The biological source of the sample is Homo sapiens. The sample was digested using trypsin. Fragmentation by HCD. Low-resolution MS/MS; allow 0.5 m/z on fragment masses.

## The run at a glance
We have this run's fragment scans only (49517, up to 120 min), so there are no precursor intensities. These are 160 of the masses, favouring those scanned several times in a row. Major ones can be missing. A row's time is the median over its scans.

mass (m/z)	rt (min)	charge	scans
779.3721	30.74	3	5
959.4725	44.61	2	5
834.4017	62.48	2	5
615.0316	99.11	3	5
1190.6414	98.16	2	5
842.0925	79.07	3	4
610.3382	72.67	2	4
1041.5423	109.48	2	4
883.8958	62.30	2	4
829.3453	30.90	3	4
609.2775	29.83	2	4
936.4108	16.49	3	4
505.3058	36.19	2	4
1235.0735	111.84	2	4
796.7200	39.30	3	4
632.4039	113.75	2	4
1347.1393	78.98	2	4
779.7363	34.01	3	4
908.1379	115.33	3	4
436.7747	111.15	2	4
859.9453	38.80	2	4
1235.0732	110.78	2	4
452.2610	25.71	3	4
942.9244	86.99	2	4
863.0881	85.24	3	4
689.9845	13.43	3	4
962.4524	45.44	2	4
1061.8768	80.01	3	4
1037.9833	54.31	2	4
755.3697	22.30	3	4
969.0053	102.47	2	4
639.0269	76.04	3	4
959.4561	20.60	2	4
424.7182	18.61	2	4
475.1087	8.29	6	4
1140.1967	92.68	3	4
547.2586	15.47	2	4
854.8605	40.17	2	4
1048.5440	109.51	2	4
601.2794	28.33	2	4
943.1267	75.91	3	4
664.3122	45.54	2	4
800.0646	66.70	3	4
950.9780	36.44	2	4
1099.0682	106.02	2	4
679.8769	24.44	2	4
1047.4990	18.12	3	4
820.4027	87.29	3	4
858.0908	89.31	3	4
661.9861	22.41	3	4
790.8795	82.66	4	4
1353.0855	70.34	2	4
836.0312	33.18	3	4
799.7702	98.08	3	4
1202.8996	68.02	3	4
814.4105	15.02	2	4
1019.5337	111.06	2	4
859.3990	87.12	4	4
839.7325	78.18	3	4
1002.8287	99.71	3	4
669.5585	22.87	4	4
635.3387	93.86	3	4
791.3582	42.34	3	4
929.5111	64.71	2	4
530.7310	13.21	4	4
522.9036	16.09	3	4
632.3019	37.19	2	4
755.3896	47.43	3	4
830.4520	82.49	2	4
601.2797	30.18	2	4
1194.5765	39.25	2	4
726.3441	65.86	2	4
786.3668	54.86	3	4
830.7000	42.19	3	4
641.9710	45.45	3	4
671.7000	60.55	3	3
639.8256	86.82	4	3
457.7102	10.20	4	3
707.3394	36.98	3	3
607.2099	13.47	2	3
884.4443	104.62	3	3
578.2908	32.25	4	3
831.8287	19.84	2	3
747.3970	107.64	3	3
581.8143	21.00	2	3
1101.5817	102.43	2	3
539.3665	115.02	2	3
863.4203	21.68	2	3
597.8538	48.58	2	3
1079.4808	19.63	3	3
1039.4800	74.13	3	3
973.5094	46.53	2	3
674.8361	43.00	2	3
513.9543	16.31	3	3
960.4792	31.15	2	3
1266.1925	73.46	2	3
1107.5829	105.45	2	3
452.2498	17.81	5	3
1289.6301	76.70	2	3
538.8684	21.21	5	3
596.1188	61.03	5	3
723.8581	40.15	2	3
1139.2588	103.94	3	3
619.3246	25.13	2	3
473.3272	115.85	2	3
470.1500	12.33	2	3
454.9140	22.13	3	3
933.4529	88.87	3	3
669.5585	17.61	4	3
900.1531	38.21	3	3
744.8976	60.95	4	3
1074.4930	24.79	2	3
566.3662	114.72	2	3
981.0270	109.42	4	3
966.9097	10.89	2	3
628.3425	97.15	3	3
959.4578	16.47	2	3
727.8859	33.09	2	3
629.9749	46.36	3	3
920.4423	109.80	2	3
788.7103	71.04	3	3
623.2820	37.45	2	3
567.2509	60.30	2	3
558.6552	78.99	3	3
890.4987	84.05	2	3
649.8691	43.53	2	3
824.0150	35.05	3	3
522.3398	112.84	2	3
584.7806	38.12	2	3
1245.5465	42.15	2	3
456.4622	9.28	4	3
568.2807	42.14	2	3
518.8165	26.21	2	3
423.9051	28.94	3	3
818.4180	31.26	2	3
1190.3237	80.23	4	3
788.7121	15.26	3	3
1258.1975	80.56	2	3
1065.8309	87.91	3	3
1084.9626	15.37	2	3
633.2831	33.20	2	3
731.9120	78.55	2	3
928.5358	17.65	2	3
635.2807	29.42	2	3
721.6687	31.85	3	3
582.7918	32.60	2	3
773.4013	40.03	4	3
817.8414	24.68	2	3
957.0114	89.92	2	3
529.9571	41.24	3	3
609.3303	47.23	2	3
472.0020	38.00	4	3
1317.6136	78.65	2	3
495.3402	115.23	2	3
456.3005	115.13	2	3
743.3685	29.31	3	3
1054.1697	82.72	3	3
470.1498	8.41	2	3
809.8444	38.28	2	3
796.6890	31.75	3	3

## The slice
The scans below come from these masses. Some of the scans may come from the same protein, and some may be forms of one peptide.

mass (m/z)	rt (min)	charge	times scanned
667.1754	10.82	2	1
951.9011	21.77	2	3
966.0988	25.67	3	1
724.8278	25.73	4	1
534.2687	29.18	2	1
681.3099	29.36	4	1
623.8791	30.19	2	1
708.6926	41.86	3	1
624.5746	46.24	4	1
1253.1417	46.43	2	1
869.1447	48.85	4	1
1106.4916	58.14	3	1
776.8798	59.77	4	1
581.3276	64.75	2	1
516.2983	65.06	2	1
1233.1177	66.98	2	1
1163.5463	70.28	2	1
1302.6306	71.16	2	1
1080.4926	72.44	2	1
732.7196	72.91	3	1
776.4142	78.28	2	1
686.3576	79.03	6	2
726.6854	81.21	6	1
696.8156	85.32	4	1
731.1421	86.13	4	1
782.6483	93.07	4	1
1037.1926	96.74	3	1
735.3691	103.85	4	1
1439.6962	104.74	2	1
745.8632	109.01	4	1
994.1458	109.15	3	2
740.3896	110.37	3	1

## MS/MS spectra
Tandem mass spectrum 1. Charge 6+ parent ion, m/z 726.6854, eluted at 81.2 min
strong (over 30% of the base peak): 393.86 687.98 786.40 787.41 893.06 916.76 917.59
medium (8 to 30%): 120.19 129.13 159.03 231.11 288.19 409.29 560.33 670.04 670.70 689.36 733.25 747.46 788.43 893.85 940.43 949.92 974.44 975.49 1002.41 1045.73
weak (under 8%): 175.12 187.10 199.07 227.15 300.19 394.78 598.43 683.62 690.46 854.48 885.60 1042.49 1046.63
Best hit: KEKERPEISPPSDFEHTIHVGFDAVTGEFTGMPEQWAR [strong, 90%]
From: Serine/threonine-protein kinase PAK 2 (PAK2, Q13177)
Annotated peaks: 175.12: y1 | 560.33: y4 | 689.36: y5 | 786.40: y6 | 393.86: y6(2+) | 974.44: y8 | 747.46: b13(2+) | 885.60: b15(2+) | 854.48: b22(3+) | 893.06: b23(3+) | 916.76: b24(3+) | 1002.41: b27(3+) | 120.19: immonium F | 159.03: immonium W | 690.46: y5 M+1 | 787.41: y6 M+1 | 975.49: y8 M+1

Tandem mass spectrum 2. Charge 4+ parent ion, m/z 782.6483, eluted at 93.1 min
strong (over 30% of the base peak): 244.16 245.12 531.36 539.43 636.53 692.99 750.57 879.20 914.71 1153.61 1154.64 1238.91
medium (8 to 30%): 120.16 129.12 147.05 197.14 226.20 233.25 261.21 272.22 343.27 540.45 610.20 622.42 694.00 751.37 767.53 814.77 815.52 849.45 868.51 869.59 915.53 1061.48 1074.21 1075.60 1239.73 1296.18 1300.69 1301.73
Best hit: RN[+0.9840]GAAGPHSPDPLLDEQAFGDLTDLPVVPK [strong, 90%]
From: Cdc42 effector protein 4 (CDC42EP4, Q9H3Q1)
Annotated peaks: 147.05: y1 | 244.16: y2 | 343.27: y3 | 539.43: y5 | 767.53: y7 | 868.51: y8 | 1153.61: y11 | 272.22: b2 | 849.45: b9 | 1061.48: b11 | 531.36: b11(2+) | 636.53: b13(2+) | 692.99: b14(2+) | 750.57: b15(2+) | 879.20: b17(2+) | 914.71: b18(2+) | 610.20: b18(3+) | 1074.21: b21(2+) | 1238.91: b24(2+) | 226.20: y2-18 | 129.12: a1 or y1-18 | 814.77: b16(2+) or y15(2+) | 1300.69: y12 or y24(2+) | 120.16: immonium F | 540.45: y5 M+1 | 869.59: y8 M+1

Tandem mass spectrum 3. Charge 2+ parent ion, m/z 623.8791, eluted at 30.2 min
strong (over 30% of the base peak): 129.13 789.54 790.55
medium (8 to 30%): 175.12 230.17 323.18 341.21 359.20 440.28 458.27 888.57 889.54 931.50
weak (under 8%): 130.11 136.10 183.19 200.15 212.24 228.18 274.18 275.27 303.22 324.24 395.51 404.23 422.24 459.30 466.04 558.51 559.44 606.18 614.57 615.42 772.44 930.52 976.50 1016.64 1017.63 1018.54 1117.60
Best hit: [+42.0106]-STKVPIYLKR [very strong, 99%]
From: Cdc42 effector protein 2 (CDC42EP2, O14613)
Annotated peaks: 175.12: y1 | 303.22: y2 | 789.54: y6 | 888.57: y7 | 1016.64: y8 | 1117.60: y9 | 359.20: b3 | 458.27: b4 | 772.44: y6-17 | 341.21: b3-18 | 440.28: b4-18 | 136.10: immonium Y | 459.30: b4 M+1 | 790.55: y6 M+1 | 889.54: y7 M+1

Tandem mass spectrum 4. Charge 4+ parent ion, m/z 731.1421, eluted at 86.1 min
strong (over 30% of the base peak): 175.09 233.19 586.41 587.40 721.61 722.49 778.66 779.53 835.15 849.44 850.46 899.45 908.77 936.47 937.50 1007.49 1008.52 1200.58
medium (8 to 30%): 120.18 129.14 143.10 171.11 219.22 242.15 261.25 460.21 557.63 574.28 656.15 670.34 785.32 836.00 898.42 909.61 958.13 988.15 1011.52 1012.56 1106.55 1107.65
Best hit: KLRGETVQVDTTNILFVASGAFNGLDR [very strong, 99%]
From: ATP-dependent clpX-like chaperone, mitochondrial (CLPX, O76031)
Annotated peaks: 175.09: y1 | 460.21: y4 | 574.28: y5 | 849.44: y8 | 936.47: y9 | 1007.49: y10 | 1106.55: y11 | 898.42: y17(2+) | 242.15: b2 | 1011.52: b9 | 778.66: b14(2+) | 835.15: b15(2+) | 908.77: b16(2+) | 958.13: b17(2+) | 721.61: b13(2+) or y6 | 120.18: immonium F | 850.46: y8 M+1 | 937.50: y9 M+1 | 1008.52: y10 M+1 | 1107.65: y11 M+1

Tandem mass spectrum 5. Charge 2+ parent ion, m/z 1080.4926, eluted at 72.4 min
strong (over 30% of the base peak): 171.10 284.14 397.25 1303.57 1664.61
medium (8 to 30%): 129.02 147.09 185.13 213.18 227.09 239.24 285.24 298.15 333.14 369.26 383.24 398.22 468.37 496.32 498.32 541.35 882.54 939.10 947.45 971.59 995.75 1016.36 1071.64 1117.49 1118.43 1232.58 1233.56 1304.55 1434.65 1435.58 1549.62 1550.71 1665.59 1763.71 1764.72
Best hit: VAILVDDM[+15.9949]AD[-18.0106]TCGTICHAADK [very weak, 10%] / VAILVDDM[+15.9949]ADTCGT[-18.0106]ICHAADK [very weak, 10%] / VAILVDDM[+15.9949]ADT[-18.0106]CGTICHAADK [very weak, 10%] / VAILVDD[-18.0106]M[+15.9949]ADTCGTICHAADK [very weak, 5%]
The fragments leave the site open.
From: Ribose-phosphate pyrophosphokinase 1 (PRPS1, P60891) (or a close relative), if the peptide is right
Annotated peaks, taking the likeliest candidate: 147.09: y1 | 333.14: y3 | 541.35: y5 | 1434.65: y14 | 1549.62: y15 | 1664.61: y16 | 1763.71: y17 | 882.54: y17(2+) | 939.10: y18(2+) | 995.75: y19(2+) | 171.10: b2 | 284.14: b3 | 397.25: b4 | 496.32: b5 | 129.02: y1-18 | 369.26: a4 | 468.37: a5 | 1071.64: precursor-18(2+) | 398.22: b4 M+1 | 1435.58: y14 M+1 | 1550.71: y15 M+1 | 1665.59: y16 M+1 | 1764.72: y17 M+1

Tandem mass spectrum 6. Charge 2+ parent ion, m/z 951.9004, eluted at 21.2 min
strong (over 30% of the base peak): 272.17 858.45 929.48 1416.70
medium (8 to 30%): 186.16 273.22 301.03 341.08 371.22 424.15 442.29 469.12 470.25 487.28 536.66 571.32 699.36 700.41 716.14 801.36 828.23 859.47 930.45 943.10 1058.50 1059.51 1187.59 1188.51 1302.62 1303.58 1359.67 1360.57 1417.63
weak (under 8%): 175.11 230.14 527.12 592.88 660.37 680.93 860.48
Best hit: ANDGEGGDEEAGTEEAVPR [very strong, 99%]
From: Cdc42 effector protein 4 (CDC42EP4, Q9H3Q1)
Annotated peaks: 175.11: y1 | 272.17: y2 | 371.22: y3 | 442.29: y4 | 571.32: y5 | 700.41: y6 | 801.36: y7 | 858.45: y8 | 929.48: y9 | 1058.50: y10 | 1187.59: y11 | 1302.62: y12 | 1359.67: y13 | 1416.70: y14 | 186.16: b2 | 301.03: b3 | 487.28: b5 | 716.14: b8 | 341.08: b4-17 | 469.12: b5-18 | 527.12: b6-17 | 699.36: b8-17 | 828.23: b9-17 | 943.10: precursor-18(2+) | 930.45: y9 M+1 | 1059.51: y10 M+1 | 1188.51: y11 M+1 | 1360.57: y13 M+1 | 1417.63: y14 M+1

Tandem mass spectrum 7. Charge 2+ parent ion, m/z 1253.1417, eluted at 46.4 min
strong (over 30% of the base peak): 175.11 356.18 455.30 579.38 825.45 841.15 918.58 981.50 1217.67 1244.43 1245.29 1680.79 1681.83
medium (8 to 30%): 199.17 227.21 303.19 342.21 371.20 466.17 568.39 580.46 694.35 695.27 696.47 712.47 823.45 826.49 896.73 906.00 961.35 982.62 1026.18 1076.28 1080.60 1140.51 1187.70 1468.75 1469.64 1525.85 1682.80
Best hit: ELQVILESM[+15.9949]VSLTQELCPVAMR [strong, 85%]
From: Capping protein, Arp2/3 and myosin-I linker protein 3 (CARMIL3, Q8ND23)
Annotated peaks: 175.11: y1 | 918.58: y8 | 1680.79: y15 | 841.15: y15(2+) | 371.20: b3 | 825.45: b7 | 1140.51: b10-18 | 1217.67: a11 | 1244.43: precursor-18(2+) | 826.49: b7 M+1 | 1681.83: y15 M+1

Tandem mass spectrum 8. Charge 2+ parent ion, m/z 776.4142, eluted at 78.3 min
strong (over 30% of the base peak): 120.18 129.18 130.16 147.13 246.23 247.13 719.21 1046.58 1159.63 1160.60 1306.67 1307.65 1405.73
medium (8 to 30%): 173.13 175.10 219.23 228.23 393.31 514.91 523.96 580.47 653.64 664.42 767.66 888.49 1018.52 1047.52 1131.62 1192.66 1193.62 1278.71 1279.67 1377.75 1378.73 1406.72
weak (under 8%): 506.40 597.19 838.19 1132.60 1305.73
Best hit: DMLGSLRDSALFVK [very strong, 99%]
From: Cdc42 effector protein 4 (CDC42EP4, Q9H3Q1)
Annotated peaks: 147.13: y1 | 246.23: y2 | 393.31: y3 | 506.40: y4 | 664.42: y6 | 1192.66: y11 | 597.19: y11(2+) | 1305.73: y12 | 653.64: y12(2+) | 719.21: y13(2+) | 888.49: b8 | 1046.58: b10 | 523.96: b10(2+) | 1159.63: b11 | 580.47: b11(2+) | 1306.67: b12 | 1405.73: b13 | 129.18: y1-18 | 228.23: y2-18 | 514.91: b10-18(2+) | 219.23: a2 | 1018.52: a10 | 1131.62: a11 | 1278.71: a12 | 1377.75: a13 | 767.66: precursor-18(2+) | 120.18: immonium F | 1047.52: b10 M+1 | 1160.60: b11 M+1 | 1193.62: y11 M+1 | 1307.65: b12 M+1 | 1406.72: b13 M+1

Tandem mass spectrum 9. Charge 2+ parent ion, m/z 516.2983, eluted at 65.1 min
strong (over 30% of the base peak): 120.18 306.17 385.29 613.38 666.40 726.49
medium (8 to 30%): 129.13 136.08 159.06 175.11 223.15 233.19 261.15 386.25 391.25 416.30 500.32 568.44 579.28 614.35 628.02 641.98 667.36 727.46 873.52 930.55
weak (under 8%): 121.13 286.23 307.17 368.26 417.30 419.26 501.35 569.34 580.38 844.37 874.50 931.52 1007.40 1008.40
Best hit: no peptide assigned

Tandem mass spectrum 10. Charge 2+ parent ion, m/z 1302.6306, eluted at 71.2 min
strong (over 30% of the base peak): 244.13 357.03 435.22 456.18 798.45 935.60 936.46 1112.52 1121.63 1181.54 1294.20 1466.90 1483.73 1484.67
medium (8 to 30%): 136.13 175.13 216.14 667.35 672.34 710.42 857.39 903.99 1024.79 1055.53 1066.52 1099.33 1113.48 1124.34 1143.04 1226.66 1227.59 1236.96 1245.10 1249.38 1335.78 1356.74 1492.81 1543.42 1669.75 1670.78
Best hit: DQLVTQLHWQENGPTFSSTPYR [very strong, 99%]
From: Guanine nucleotide-exchange factor SEC12 (PREB, Q9HCU5)
Annotated peaks: 175.13: y1 | 435.22: y3 | 710.42: y6 | 857.39: y7 | 1055.53: y9 | 1112.52: y10 | 1226.66: y11 | 1483.73: y13 | 1669.75: y14 | 903.99: y15(2+) | 1024.79: y17(2+) | 1181.54: y20(2+) | 1245.10: y21(2+) | 244.13: b2 | 357.03: b3 | 456.18: b4 | 798.45: b7 | 935.60: b8 | 1121.63: b9 | 1492.81: b12 | 667.35: b6-18 | 216.14: a2 | 136.13: immonium Y | 1113.48: y10 M+1 | 1484.67: y13 M+1 | 1670.78: y14 M+1

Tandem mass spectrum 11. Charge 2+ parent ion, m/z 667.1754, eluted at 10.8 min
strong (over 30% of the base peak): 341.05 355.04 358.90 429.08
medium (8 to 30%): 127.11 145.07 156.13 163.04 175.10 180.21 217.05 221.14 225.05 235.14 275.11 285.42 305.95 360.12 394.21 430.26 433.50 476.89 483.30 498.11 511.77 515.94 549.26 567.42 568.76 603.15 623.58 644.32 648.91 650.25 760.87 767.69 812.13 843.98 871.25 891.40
Best hit: not identified

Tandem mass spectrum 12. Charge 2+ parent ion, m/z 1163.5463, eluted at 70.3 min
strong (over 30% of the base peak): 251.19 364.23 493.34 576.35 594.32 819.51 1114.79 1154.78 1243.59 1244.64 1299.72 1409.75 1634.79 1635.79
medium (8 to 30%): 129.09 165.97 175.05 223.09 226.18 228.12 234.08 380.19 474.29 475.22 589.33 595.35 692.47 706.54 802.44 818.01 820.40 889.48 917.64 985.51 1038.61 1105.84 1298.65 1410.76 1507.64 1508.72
Best hit: LHLETPQPS[+79.9663]PQEGGSVDIWR [very strong, 98%]
From: Cdc42 effector protein 2 (CDC42EP2, O14613)
Annotated peaks: 175.05: y1 | 474.29: y3 | 589.33: y4 | 889.48: y8 | 1243.59: y11 | 1507.64: y13 | 917.64: y16(2+) | 1038.61: y18(2+) | 251.19: b2 | 364.23: b3 | 493.34: b4 | 594.32: b5 | 819.51: b7 | 1409.75: y13-98 | 1634.79: y15-98 | 818.01: y15-98(2+) | 576.35: b5-18 | 802.44: b7-17 | 985.51: b9-98 | 223.09: a2 | 1114.79: precursor-98(2+) | 1154.78: precursor-18(2+) | 595.35: b5 M+1 | 820.40: b7 M+1 | 1244.64: y11 M+1 | 1508.72: y13 M+1

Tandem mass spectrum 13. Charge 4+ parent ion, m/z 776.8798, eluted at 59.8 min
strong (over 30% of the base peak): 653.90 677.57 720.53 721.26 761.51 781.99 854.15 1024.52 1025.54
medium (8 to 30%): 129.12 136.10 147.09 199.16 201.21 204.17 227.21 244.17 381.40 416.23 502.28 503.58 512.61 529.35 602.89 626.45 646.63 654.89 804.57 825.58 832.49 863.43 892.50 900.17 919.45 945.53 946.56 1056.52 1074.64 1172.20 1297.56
Best hit: unassigned

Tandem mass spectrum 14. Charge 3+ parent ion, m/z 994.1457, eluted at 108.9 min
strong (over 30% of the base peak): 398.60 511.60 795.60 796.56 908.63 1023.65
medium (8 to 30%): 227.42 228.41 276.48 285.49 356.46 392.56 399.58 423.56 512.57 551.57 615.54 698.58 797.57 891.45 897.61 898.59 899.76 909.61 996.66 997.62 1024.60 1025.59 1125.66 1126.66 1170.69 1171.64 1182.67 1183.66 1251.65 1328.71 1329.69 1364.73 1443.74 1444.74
Best hit: FHLLPGTMVEGPEEDGTFDLPFQFTR [very strong, 99%]
From: Cdc42 effector protein 2 (CDC42EP2, O14613)
Annotated peaks: 423.56: y3 | 551.57: y4 | 698.58: y5 | 795.60: y6 | 908.63: y7 | 1023.65: y8 | 1170.69: y9 | 1328.71: y11 | 1443.74: y12 | 285.49: b2 | 511.60: b4 | 897.61: b8 | 996.66: b9 | 1125.66: b10 | 1182.67: b11 | 276.48: y2 or y4(2+) | 398.60: y6(2+) or b3 | 512.57: b4 M+1 | 796.56: y6 M+1 | 909.61: y7 M+1 | 997.62: b9 M+1 | 1024.60: y8 M+1 | 1126.66: b10 M+1 | 1171.64: y9 M+1 | 1183.66: b11 M+1 | 1329.69: y11 M+1 | 1444.74: y12 M+1

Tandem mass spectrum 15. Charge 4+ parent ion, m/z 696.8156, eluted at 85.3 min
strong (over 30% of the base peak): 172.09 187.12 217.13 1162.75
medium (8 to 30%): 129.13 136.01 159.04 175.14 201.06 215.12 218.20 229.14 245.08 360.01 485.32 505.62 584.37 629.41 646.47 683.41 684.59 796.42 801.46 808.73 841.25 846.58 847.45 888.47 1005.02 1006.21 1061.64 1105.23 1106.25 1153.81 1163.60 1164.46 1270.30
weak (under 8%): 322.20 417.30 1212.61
Best hit: MIDVDSLTDKECDWLNNYHLTCR [strong, 90%]
From: Xaa-Pro aminopeptidase 1 (XPNPEP1, Q9NQW7)
Annotated peaks: 175.14: y1 | 629.41: y5 | 245.08: b2 | 360.01: b3 | 888.47: y7-18 | 322.20: b6-18(2+) | 217.13: a2 | 847.45: a8 or y21(3+) | 136.01: immonium Y | 159.04: immonium W

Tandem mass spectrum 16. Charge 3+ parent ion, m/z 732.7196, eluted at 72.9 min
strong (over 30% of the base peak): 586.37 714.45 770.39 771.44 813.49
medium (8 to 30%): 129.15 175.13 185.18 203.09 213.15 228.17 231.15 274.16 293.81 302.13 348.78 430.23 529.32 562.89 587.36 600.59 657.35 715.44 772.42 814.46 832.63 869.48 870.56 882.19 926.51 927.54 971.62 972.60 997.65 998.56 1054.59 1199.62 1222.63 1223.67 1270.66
Best hit: AIISKKQVEAGVCVTM[+15.9949]EM[+15.9949]VK [strong, 90%]
From: Cilia- and flagella-associated protein 298 (CFAP298, P57076)
Annotated peaks: 770.39: y6 | 869.48: y7 | 1199.62: y11 | 600.59: y11(2+) | 185.18: b2 | 997.65: b9 | 129.15: y1-18 | 228.17: y2-18 | 870.56: y7 M+1

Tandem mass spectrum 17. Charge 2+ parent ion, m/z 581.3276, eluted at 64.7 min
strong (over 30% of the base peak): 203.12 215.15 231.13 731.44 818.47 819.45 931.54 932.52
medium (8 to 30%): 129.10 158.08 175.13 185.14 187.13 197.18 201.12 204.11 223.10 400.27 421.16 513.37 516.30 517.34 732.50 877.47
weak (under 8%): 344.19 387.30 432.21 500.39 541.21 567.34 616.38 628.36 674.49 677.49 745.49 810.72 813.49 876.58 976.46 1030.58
Best hit: MVLSGCAIIVR [strong, 90%]
From: Staphylococcal nuclease domain-containing protein 1 (SND1, Q7KZF4)
Annotated peaks: 175.13: y1 | 387.30: y3 | 500.39: y4 | 674.49: y6 | 731.44: y7 | 818.47: y8 | 931.54: y9 | 1030.58: y10 | 516.30: y10(2+) | 231.13: b2 | 344.19: b3 | 158.08: y1-17 | 203.12: a2 | 732.50: y7 M+1 | 819.45: y8 M+1 | 932.52: y9 M+1

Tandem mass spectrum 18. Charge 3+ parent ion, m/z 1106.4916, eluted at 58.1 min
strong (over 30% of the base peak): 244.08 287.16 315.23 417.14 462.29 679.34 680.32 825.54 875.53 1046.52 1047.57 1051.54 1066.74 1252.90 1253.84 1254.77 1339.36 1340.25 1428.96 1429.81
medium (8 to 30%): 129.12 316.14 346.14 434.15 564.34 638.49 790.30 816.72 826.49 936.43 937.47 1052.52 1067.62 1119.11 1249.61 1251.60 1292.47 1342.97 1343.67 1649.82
Best hit: AGDAFGDTSFLNSKAGEPDGESLDEQPSSSSSK [strong, 90%]
From: Cdc42 effector protein 4 (CDC42EP4, Q9H3Q1)
Annotated peaks: 679.34: y7 | 936.43: y9 | 1051.54: y10 | 1251.60: y12 | 1649.82: y16 | 825.54: y16(2+) | 1292.47: y25(2+) | 1342.97: y26(2+) | 1428.96: y28(2+) | 129.12: b2 | 244.08: b3 | 315.23: b4 | 462.29: b5 | 564.34: y6-18 | 287.16: a4 | 434.15: a5 | 816.72: y16-18(2+) or y16-17(2+) | 680.32: y7 M+1 | 1052.52: y10 M+1

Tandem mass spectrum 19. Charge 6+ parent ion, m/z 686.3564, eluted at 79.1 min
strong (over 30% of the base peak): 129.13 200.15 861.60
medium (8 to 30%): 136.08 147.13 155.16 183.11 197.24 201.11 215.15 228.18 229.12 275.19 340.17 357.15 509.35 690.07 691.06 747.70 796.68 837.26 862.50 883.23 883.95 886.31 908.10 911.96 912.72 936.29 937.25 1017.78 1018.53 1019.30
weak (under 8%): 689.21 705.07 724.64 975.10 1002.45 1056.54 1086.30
Best hit: NIEIDSPYEISRAPDELHYTYLDTFGRPVIVAYKK [strong, 90%]
From: Dolichyl-diphosphooligosaccharide--protein glycosyltransferase subunit 1 (RPN1, P04843)
Annotated peaks: 147.13: y1 | 275.19: y2 | 509.35: y4 | 690.07: y12(2+) | 747.70: y13(2+) | 936.29: y16(2+) | 1017.78: y17(2+) | 1086.30: y18(2+) | 724.64: y18(3+) | 228.18: b2 | 357.15: b3 | 129.13: y1-18 | 1056.54: y9-17 | 340.17: b3-17 | 200.15: a2 | 136.08: immonium Y

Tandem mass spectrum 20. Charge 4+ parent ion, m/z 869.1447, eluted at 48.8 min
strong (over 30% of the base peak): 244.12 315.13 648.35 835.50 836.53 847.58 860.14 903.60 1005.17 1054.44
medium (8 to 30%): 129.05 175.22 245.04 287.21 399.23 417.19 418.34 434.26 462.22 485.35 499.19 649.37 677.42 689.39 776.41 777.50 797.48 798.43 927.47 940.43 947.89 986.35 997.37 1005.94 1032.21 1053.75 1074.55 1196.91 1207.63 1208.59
Against scan 18, the neutral mass is about 156.10 Da heavier. Recurring here: that scan's b2, b3, b4 and b5. Moved by the same mass, divided by the ion's charge: scan 18's y7 to 835.50 (y8 here), y10 to 1207.63 (y11 here), y16(2+) to 903.60 (y17(2+) here).
Best hit: AGDAFGDTSFLNSKAGEPDGESLDEQPSSSSSKR [strong, 90%]
From: Cdc42 effector protein 4 (CDC42EP4, Q9H3Q1)
Annotated peaks: 175.22: y1 | 835.50: y8 | 418.34: y8(2+) | 1207.63: y11 | 797.48: y15(2+) | 903.60: y17(2+) | 1032.21: y20(2+) | 1196.91: y23(2+) | 1005.17: y29(3+) | 129.05: b2 | 244.12: b3 | 315.13: b4 | 462.22: b5 | 485.35: b10(2+) | 1074.55: y10-18 | 287.21: a4 | 434.26: a5 | 836.53: y8 M+1 | 1208.59: y11 M+1

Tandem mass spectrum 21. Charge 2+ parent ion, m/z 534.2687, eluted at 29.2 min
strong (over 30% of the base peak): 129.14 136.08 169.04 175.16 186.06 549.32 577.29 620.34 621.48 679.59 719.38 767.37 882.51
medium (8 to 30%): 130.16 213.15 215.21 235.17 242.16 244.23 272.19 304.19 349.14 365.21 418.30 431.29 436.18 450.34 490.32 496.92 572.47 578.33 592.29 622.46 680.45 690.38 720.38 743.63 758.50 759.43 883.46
Best hit: GQYVALACSR [strong, 90%]
From: Nucleolar protein 9 (NOP9, Q86U38)
Annotated peaks: 175.16: y1 | 365.21: y3 | 436.18: y4 | 549.32: y5 | 620.34: y6 | 719.38: y7 | 882.51: y8 | 186.06: b2 | 349.14: b3 | 244.23: y2-18 | 418.30: y4-18 | 496.92: y9-18(2+) | 169.04: b2-17 | 431.29: b4-17 | 136.08: immonium Y | 621.48: y6 M+1 | 720.38: y7 M+1 | 883.46: y8 M+1

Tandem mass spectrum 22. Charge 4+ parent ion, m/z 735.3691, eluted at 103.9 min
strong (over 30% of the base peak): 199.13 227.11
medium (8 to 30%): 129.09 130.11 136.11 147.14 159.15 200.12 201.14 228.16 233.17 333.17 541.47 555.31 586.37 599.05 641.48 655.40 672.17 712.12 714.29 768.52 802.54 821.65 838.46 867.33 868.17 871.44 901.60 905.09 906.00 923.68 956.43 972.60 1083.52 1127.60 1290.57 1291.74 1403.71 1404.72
Best hit: LLLSPLHHADDWHLYFNMASMLWK [strong, 90%]
From: Rhomboid-related protein 4 (RHBDD1, Q8TEB9)
Annotated peaks: 147.14: y1 | 333.17: y2 | 1127.60: y9 | 1290.57: y10 | 1403.71: y11 | 867.33: y21(3+) | 905.09: y22(3+) | 227.11: b2 | 768.52: b13(2+) | 129.09: y1-18 | 199.13: a2 | 136.11: immonium Y | 159.15: immonium W | 1291.74: y10 M+1

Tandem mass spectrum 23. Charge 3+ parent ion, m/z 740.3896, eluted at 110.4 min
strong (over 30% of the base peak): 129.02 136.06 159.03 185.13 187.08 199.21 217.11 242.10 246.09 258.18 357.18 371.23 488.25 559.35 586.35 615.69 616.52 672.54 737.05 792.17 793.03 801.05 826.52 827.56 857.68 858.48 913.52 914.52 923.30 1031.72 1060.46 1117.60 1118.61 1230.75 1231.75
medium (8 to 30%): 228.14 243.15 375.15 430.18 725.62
Best hit: TGSEMLQELLGFSPLKPLCR [strong, 90%]
From: Nucleolar protein 9 (NOP9, Q86U38)
Annotated peaks: 488.25: y4 | 826.52: y7 | 913.52: y8 | 1060.46: y9 | 1117.60: y10 | 559.35: y10(2+) | 1230.75: y11 | 672.54: y12(2+) | 737.05: y13(2+) | 801.05: y14(2+) | 857.68: y15(2+) | 923.30: y16(2+) | 159.03: b2 | 246.09: b3 | 375.15: b4 | 228.14: b3-18 | 615.69: y16(3+) or y11(2+) | 827.56: y7 M+1 | 914.52: y8 M+1 | 1118.61: y10 M+1 | 1231.75: y11 M+1

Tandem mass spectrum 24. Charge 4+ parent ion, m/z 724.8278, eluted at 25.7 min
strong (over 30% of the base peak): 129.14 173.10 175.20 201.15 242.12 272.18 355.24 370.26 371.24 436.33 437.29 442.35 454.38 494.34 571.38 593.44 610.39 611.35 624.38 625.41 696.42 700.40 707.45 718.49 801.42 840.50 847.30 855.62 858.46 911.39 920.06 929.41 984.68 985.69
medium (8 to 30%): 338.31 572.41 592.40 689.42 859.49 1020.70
Against scan 6, this peptide measures about 993.50 Da heavier. Recurring here: scan 6's y1, y2, y3, y4, y5, y7, y8 and y9.
Best hit: SLSSS[+79.9663]PVKKANDGEGGDEEAGTEEAVPR [weak, 60%] / SLS[+79.9663]SSPVKKANDGEGGDEEAGTEEAVPR [very weak, 15%] / SLSS[+79.9663]SPVKKANDGEGGDEEAGTEEAVPR [very weak, 15%]
The fragments leave the site open.
From: Cdc42 effector protein 4 (CDC42EP4, Q9H3Q1)
Annotated peaks, taking the likeliest candidate: 175.20: y1 | 272.18: y2 | 371.24: y3 | 442.35: y4 | 571.38: y5 | 801.42: y7 | 858.46: y8 | 929.41: y9 | 201.15: b2 | 855.62: b17(2+) | 920.06: b18(2+) | 984.68: b19(2+) | 173.10: a2 | 572.41: y5 M+1

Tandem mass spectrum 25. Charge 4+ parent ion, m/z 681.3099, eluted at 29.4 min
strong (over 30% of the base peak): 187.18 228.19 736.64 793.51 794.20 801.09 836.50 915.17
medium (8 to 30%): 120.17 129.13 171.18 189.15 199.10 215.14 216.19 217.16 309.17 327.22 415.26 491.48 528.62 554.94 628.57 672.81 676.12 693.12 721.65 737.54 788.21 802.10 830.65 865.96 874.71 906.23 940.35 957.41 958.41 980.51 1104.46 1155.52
Best hit: EKLCYVALDSEQEM[+15.9949]AMAASSSSVEK [very weak, 30%] / EKLCYVALDSEQEMAM[+15.9949]AASSSSVEK [very weak, 30%]
The fragments leave the site open.
From: Putative beta-actin-like protein 3 (POTEKP, Q9BYX7), if the peptide is right
Annotated peaks, taking the likeliest candidate: 794.20: y8 | 736.64: y14(2+) | 801.09: y15(2+) | 129.13: y1-18 | 1104.46: b10-18

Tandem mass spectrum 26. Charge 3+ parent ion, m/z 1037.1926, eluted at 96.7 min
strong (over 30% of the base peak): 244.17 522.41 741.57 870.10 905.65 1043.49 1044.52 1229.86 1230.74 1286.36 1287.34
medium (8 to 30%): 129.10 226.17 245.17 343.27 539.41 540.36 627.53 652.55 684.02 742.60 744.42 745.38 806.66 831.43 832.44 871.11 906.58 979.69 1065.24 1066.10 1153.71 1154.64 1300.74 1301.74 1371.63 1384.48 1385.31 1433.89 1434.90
Best hit: RN[-17.0265]GAAGPHSPDPLLDEQAFGDLTDLPVVPK [very weak, 35%]
From: Cdc42 effector protein 4 (CDC42EP4, Q9H3Q1), if the peptide is right
Annotated peaks: 244.17: y2 | 343.27: y3 | 539.41: y5 | 652.55: y6 | 1153.71: y11 | 1300.74: y12 | 744.42: b8 | 831.43: b9 | 1043.49: b11 | 627.53: b13(2+) | 684.02: b14(2+) | 741.57: b15(2+) | 870.10: b17(2+) | 905.65: b18(2+) | 1065.24: b21(2+) | 1229.86: b24(2+) | 1286.36: b25(2+) | 1384.48: b27(2+) | 1433.89: b28(2+) | 129.10: y1-18 or a1 | 226.17: a2 or y2-18 | 522.41: b11(2+) or y5-17 | 540.36: y5 M+1 | 745.38: b8 M+1 | 832.44: b9 M+1 | 1044.52: b11 M+1 | 1154.64: y11 M+1 | 1301.74: y12 M+1

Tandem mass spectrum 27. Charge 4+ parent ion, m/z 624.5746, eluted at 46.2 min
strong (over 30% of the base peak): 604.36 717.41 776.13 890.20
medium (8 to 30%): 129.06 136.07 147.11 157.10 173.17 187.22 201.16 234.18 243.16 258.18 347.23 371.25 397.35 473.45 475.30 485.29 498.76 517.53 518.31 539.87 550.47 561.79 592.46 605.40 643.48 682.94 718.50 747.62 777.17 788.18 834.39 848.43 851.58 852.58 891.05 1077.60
Best hit: TRLEEKVEHLEEGPMIEQLSK [very strong, 99%]
From: Large ribosomal subunit protein mL42 (MRPL42, Q9Y6G3)
Annotated peaks: 147.11: y1 | 234.18: y2 | 347.23: y3 | 475.30: y4 | 604.36: y5 | 717.41: y6 | 848.43: y7 | 473.45: y8(2+) | 258.18: b2 | 371.25: b3 | 561.79: b9(2+) | 682.94: b11(2+) | 747.62: b12(2+) | 776.13: b13(2+) | 890.20: b15(2+) | 129.06: y1-18 | 605.40: y5 M+1 | 718.50: y6 M+1

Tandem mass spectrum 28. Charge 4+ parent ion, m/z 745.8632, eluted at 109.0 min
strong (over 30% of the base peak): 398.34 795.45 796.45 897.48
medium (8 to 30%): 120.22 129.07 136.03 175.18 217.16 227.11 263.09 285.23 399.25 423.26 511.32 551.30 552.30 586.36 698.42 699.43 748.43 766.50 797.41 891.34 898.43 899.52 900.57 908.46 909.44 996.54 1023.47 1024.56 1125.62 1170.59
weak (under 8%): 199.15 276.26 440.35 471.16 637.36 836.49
The same neutral mass as scan 14, in a different charge state and at about the same time. Recurring here: scan 14's b10, y3, y4, y5, y6, y7, y8 and y9.
Best hit: FHLLPGTMVEGPEEDGTFDLPFQFTR [very strong, 99%]
From: Cdc42 effector protein 2 (CDC42EP2, O14613)
Annotated peaks: 175.18: y1 | 423.26: y3 | 551.30: y4 | 698.42: y5 | 795.45: y6 | 908.46: y7 | 1023.47: y8 | 1170.59: y9 | 285.23: b2 | 511.32: b4 | 766.50: b7 | 897.48: b8 | 996.54: b9 | 1125.62: b10 | 748.43: b7-18 | 440.35: b8-18(2+) | 637.36: a6 | 398.34: b3 or y6(2+) | 699.43: y5 M+1 | 796.45: y6 M+1 | 898.43: b8 M+1 | 909.44: y7 M+1 | 1024.56: y8 M+1

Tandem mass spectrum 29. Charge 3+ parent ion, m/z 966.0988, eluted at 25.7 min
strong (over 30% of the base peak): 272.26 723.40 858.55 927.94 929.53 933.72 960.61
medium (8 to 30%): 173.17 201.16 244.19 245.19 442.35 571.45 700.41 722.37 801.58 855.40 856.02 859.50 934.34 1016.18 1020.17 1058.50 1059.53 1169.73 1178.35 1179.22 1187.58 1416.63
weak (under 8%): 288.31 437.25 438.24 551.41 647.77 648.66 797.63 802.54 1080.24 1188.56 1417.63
Relative to scan 6, the neutral mass is about 993.49 Da heavier. The peaks in common include scan 6's y5, y6, y7, y8, y9, y10, y11 and y14.
Best hit: SLSSS[+79.9663]PVKKANDGEGGDEEAGTEEAVPR [weak, 60%] / SLSS[+79.9663]SPVKKANDGEGGDEEAGTEEAVPR [very weak, 25%] / SLS[+79.9663]SSPVKKANDGEGGDEEAGTEEAVPR [very weak, 10%]
The fragments leave the site open.
From: Cdc42 effector protein 4 (CDC42EP4, Q9H3Q1)
Annotated peaks, taking the likeliest candidate: 272.26: y2 | 442.35: y4 | 571.45: y5 | 700.41: y6 | 801.58: y7 | 858.55: y8 | 929.53: y9 | 1058.50: y10 | 1187.58: y11 | 1416.63: y14 | 1016.18: y20(2+) | 1080.24: y21(2+) | 1178.35: y23(2+) | 201.16: b2 | 288.31: b3 | 855.40: b17(2+) | 1020.17: b20(2+) | 173.17: a2 | 933.72: precursor-98(3+) | 1059.53: y10 M+1 | 1188.56: y11 M+1 | 1417.63: y14 M+1

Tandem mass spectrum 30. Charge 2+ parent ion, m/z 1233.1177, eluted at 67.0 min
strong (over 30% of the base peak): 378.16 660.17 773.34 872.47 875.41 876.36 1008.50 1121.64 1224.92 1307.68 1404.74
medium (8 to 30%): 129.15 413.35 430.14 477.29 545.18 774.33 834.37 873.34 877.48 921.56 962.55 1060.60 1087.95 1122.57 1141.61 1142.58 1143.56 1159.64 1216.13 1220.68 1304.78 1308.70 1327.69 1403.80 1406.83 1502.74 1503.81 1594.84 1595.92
Best hit: INNACFEAVVVTNTIPQEDKMK picked at isotope +1 [strong, 90%]
From: Ribose-phosphate pyrophosphokinase 1 (PRPS1, P60891)
Annotated peaks: 875.41: y7 | 1304.78: y11 | 1403.80: y12 | 1502.74: y13 | 413.35: b4 | 962.55: b9 | 1159.64: b21(2+) | 129.15: y1-18

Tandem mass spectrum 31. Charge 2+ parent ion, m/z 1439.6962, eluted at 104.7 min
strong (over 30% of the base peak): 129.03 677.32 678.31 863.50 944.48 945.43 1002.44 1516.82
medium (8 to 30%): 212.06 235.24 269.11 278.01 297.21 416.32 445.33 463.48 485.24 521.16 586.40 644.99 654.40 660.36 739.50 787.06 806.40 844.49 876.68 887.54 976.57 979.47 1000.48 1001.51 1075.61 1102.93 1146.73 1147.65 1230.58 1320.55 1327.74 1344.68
Best hit: SIFGSSNNSFSSFPVSSAVLGEPFQASK [strong, 90%]
From: Germinal-center associated nuclear protein (MCM3AP, O60318)
Annotated peaks: 677.32: y6 | 806.40: y7 | 863.50: y8 | 976.57: y9 | 1075.61: y10 | 1146.73: y11 | 1516.82: y15 | 129.03: y1-18 | 416.32: y4-17 | 660.36: y6-17 | 1344.68: b13-18 | 678.31: y6 M+1 | 1147.65: y11 M+1

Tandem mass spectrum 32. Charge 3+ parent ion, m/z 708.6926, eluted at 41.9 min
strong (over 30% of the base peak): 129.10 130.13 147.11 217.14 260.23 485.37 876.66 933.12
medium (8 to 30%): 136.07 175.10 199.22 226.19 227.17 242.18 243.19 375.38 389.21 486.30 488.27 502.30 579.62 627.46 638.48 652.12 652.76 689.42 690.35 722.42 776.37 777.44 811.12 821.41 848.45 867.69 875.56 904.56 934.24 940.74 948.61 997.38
Best hit: MLKDKFNECGHVLYADIK [strong, 90%]
From: Heterogeneous nuclear ribonucleoprotein M (HNRNPM, P52272)
Annotated peaks: 147.11: y1 | 260.23: y2 | 375.38: y3 | 722.42: y6 | 821.41: y7 | 876.66: y15(2+) | 940.74: y16(2+) | 627.46: y16(3+) | 997.38: y17(2+) | 488.27: b4 | 652.76: b11(2+) | 875.56: b15(2+) | 933.12: b16(2+) | 129.10: y1-18 | 242.18: y2-18 | 243.19: y2-17 | 217.14: a2 | 136.07: immonium Y

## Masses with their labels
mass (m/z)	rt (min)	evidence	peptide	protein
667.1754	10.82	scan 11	unknown	-
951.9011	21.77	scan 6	ANDGEGGDEEAGTEEAVPR	CDC42EP4
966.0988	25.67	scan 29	SLSSS[+79.9663]PVKKANDGEGGDEEAGTEEAVPR (site uncertain)	CDC42EP4
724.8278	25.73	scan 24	SLSSS[+79.9663]PVKKANDGEGGDEEAGTEEAVPR (site uncertain)	CDC42EP4
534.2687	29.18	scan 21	GQYVALACSR	NOP9
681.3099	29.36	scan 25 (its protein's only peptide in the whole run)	EKLCYVALDSEQEM[+15.9949]AMAASSSSVEK (only a guess)	POTEKP, if the peptide is right (rests on one peptide)
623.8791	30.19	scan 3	[+42.0106]-STKVPIYLKR	CDC42EP2
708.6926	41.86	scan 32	MLKDKFNECGHVLYADIK	HNRNPM
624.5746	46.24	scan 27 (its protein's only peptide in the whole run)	TRLEEKVEHLEEGPMIEQLSK	MRPL42 (rests on one peptide)
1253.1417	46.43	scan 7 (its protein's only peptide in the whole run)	ELQVILESM[+15.9949]VSLTQELCPVAMR	CARMIL3 (rests on one peptide)
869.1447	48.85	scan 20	AGDAFGDTSFLNSKAGEPDGESLDEQPSSSSSKR	CDC42EP4
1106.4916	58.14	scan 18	AGDAFGDTSFLNSKAGEPDGESLDEQPSSSSSK	CDC42EP4
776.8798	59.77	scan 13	unknown	-
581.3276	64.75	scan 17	MVLSGCAIIVR	SND1
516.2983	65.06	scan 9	unknown	-
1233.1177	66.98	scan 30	INNACFEAVVVTNTIPQEDKMK picked at isotope +1	PRPS1
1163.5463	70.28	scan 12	LHLETPQPS[+79.9663]PQEGGSVDIWR	CDC42EP2
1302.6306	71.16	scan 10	DQLVTQLHWQENGPTFSSTPYR	PREB
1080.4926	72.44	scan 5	VAILVDDM[+15.9949]AD[-18.0106]TCGTICHAADK (only a guess)	PRPS1 (or a close relative), if the peptide is right
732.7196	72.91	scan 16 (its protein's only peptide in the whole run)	AIISKKQVEAGVCVTM[+15.9949]EM[+15.9949]VK	CFAP298 (rests on one peptide)
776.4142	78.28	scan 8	DMLGSLRDSALFVK	CDC42EP4
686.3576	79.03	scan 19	NIEIDSPYEISRAPDELHYTYLDTFGRPVIVAYKK	RPN1
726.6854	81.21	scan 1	KEKERPEISPPSDFEHTIHVGFDAVTGEFTGMPEQWAR	PAK2
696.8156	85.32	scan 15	MIDVDSLTDKECDWLNNYHLTCR	XPNPEP1
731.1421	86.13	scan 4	KLRGETVQVDTTNILFVASGAFNGLDR	CLPX
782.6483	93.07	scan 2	RN[+0.9840]GAAGPHSPDPLLDEQAFGDLTDLPVVPK	CDC42EP4
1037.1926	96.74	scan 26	RN[-17.0265]GAAGPHSPDPLLDEQAFGDLTDLPVVPK (only a guess)	CDC42EP4, if the peptide is right
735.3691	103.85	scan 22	LLLSPLHHADDWHLYFNMASMLWK	RHBDD1
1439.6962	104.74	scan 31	SIFGSSNNSFSSFPVSSAVLGEPFQASK	MCM3AP
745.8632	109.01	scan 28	FHLLPGTMVEGPEEDGTFDLPFQFTR	CDC42EP2
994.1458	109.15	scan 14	FHLLPGTMVEGPEEDGTFDLPFQFTR	CDC42EP2
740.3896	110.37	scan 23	TGSEMLQELLGFSPLKPLCR	NOP9

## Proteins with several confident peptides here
- Scans 2, 6, 8, 18, 20, 24 and 29: 6 peptides of Cdc42 effector protein 4 (CDC42EP4, Q9H3Q1). These scans cover residues 43-76, 101-114 and 138-195 of its 356 residues. Scan 26 may belong here too.
- Scans 3, 12, 14 and 28: 3 peptides of Cdc42 effector protein 2 (CDC42EP2, O14613). These scans cover residues 2-11, 62-87 and 133-152 of its 210 residues.
- Scans 21 and 23: 2 peptides of Nucleolar protein 9 (NOP9, Q86U38). These scans cover residues 105-124 and 550-559 of its 636 residues.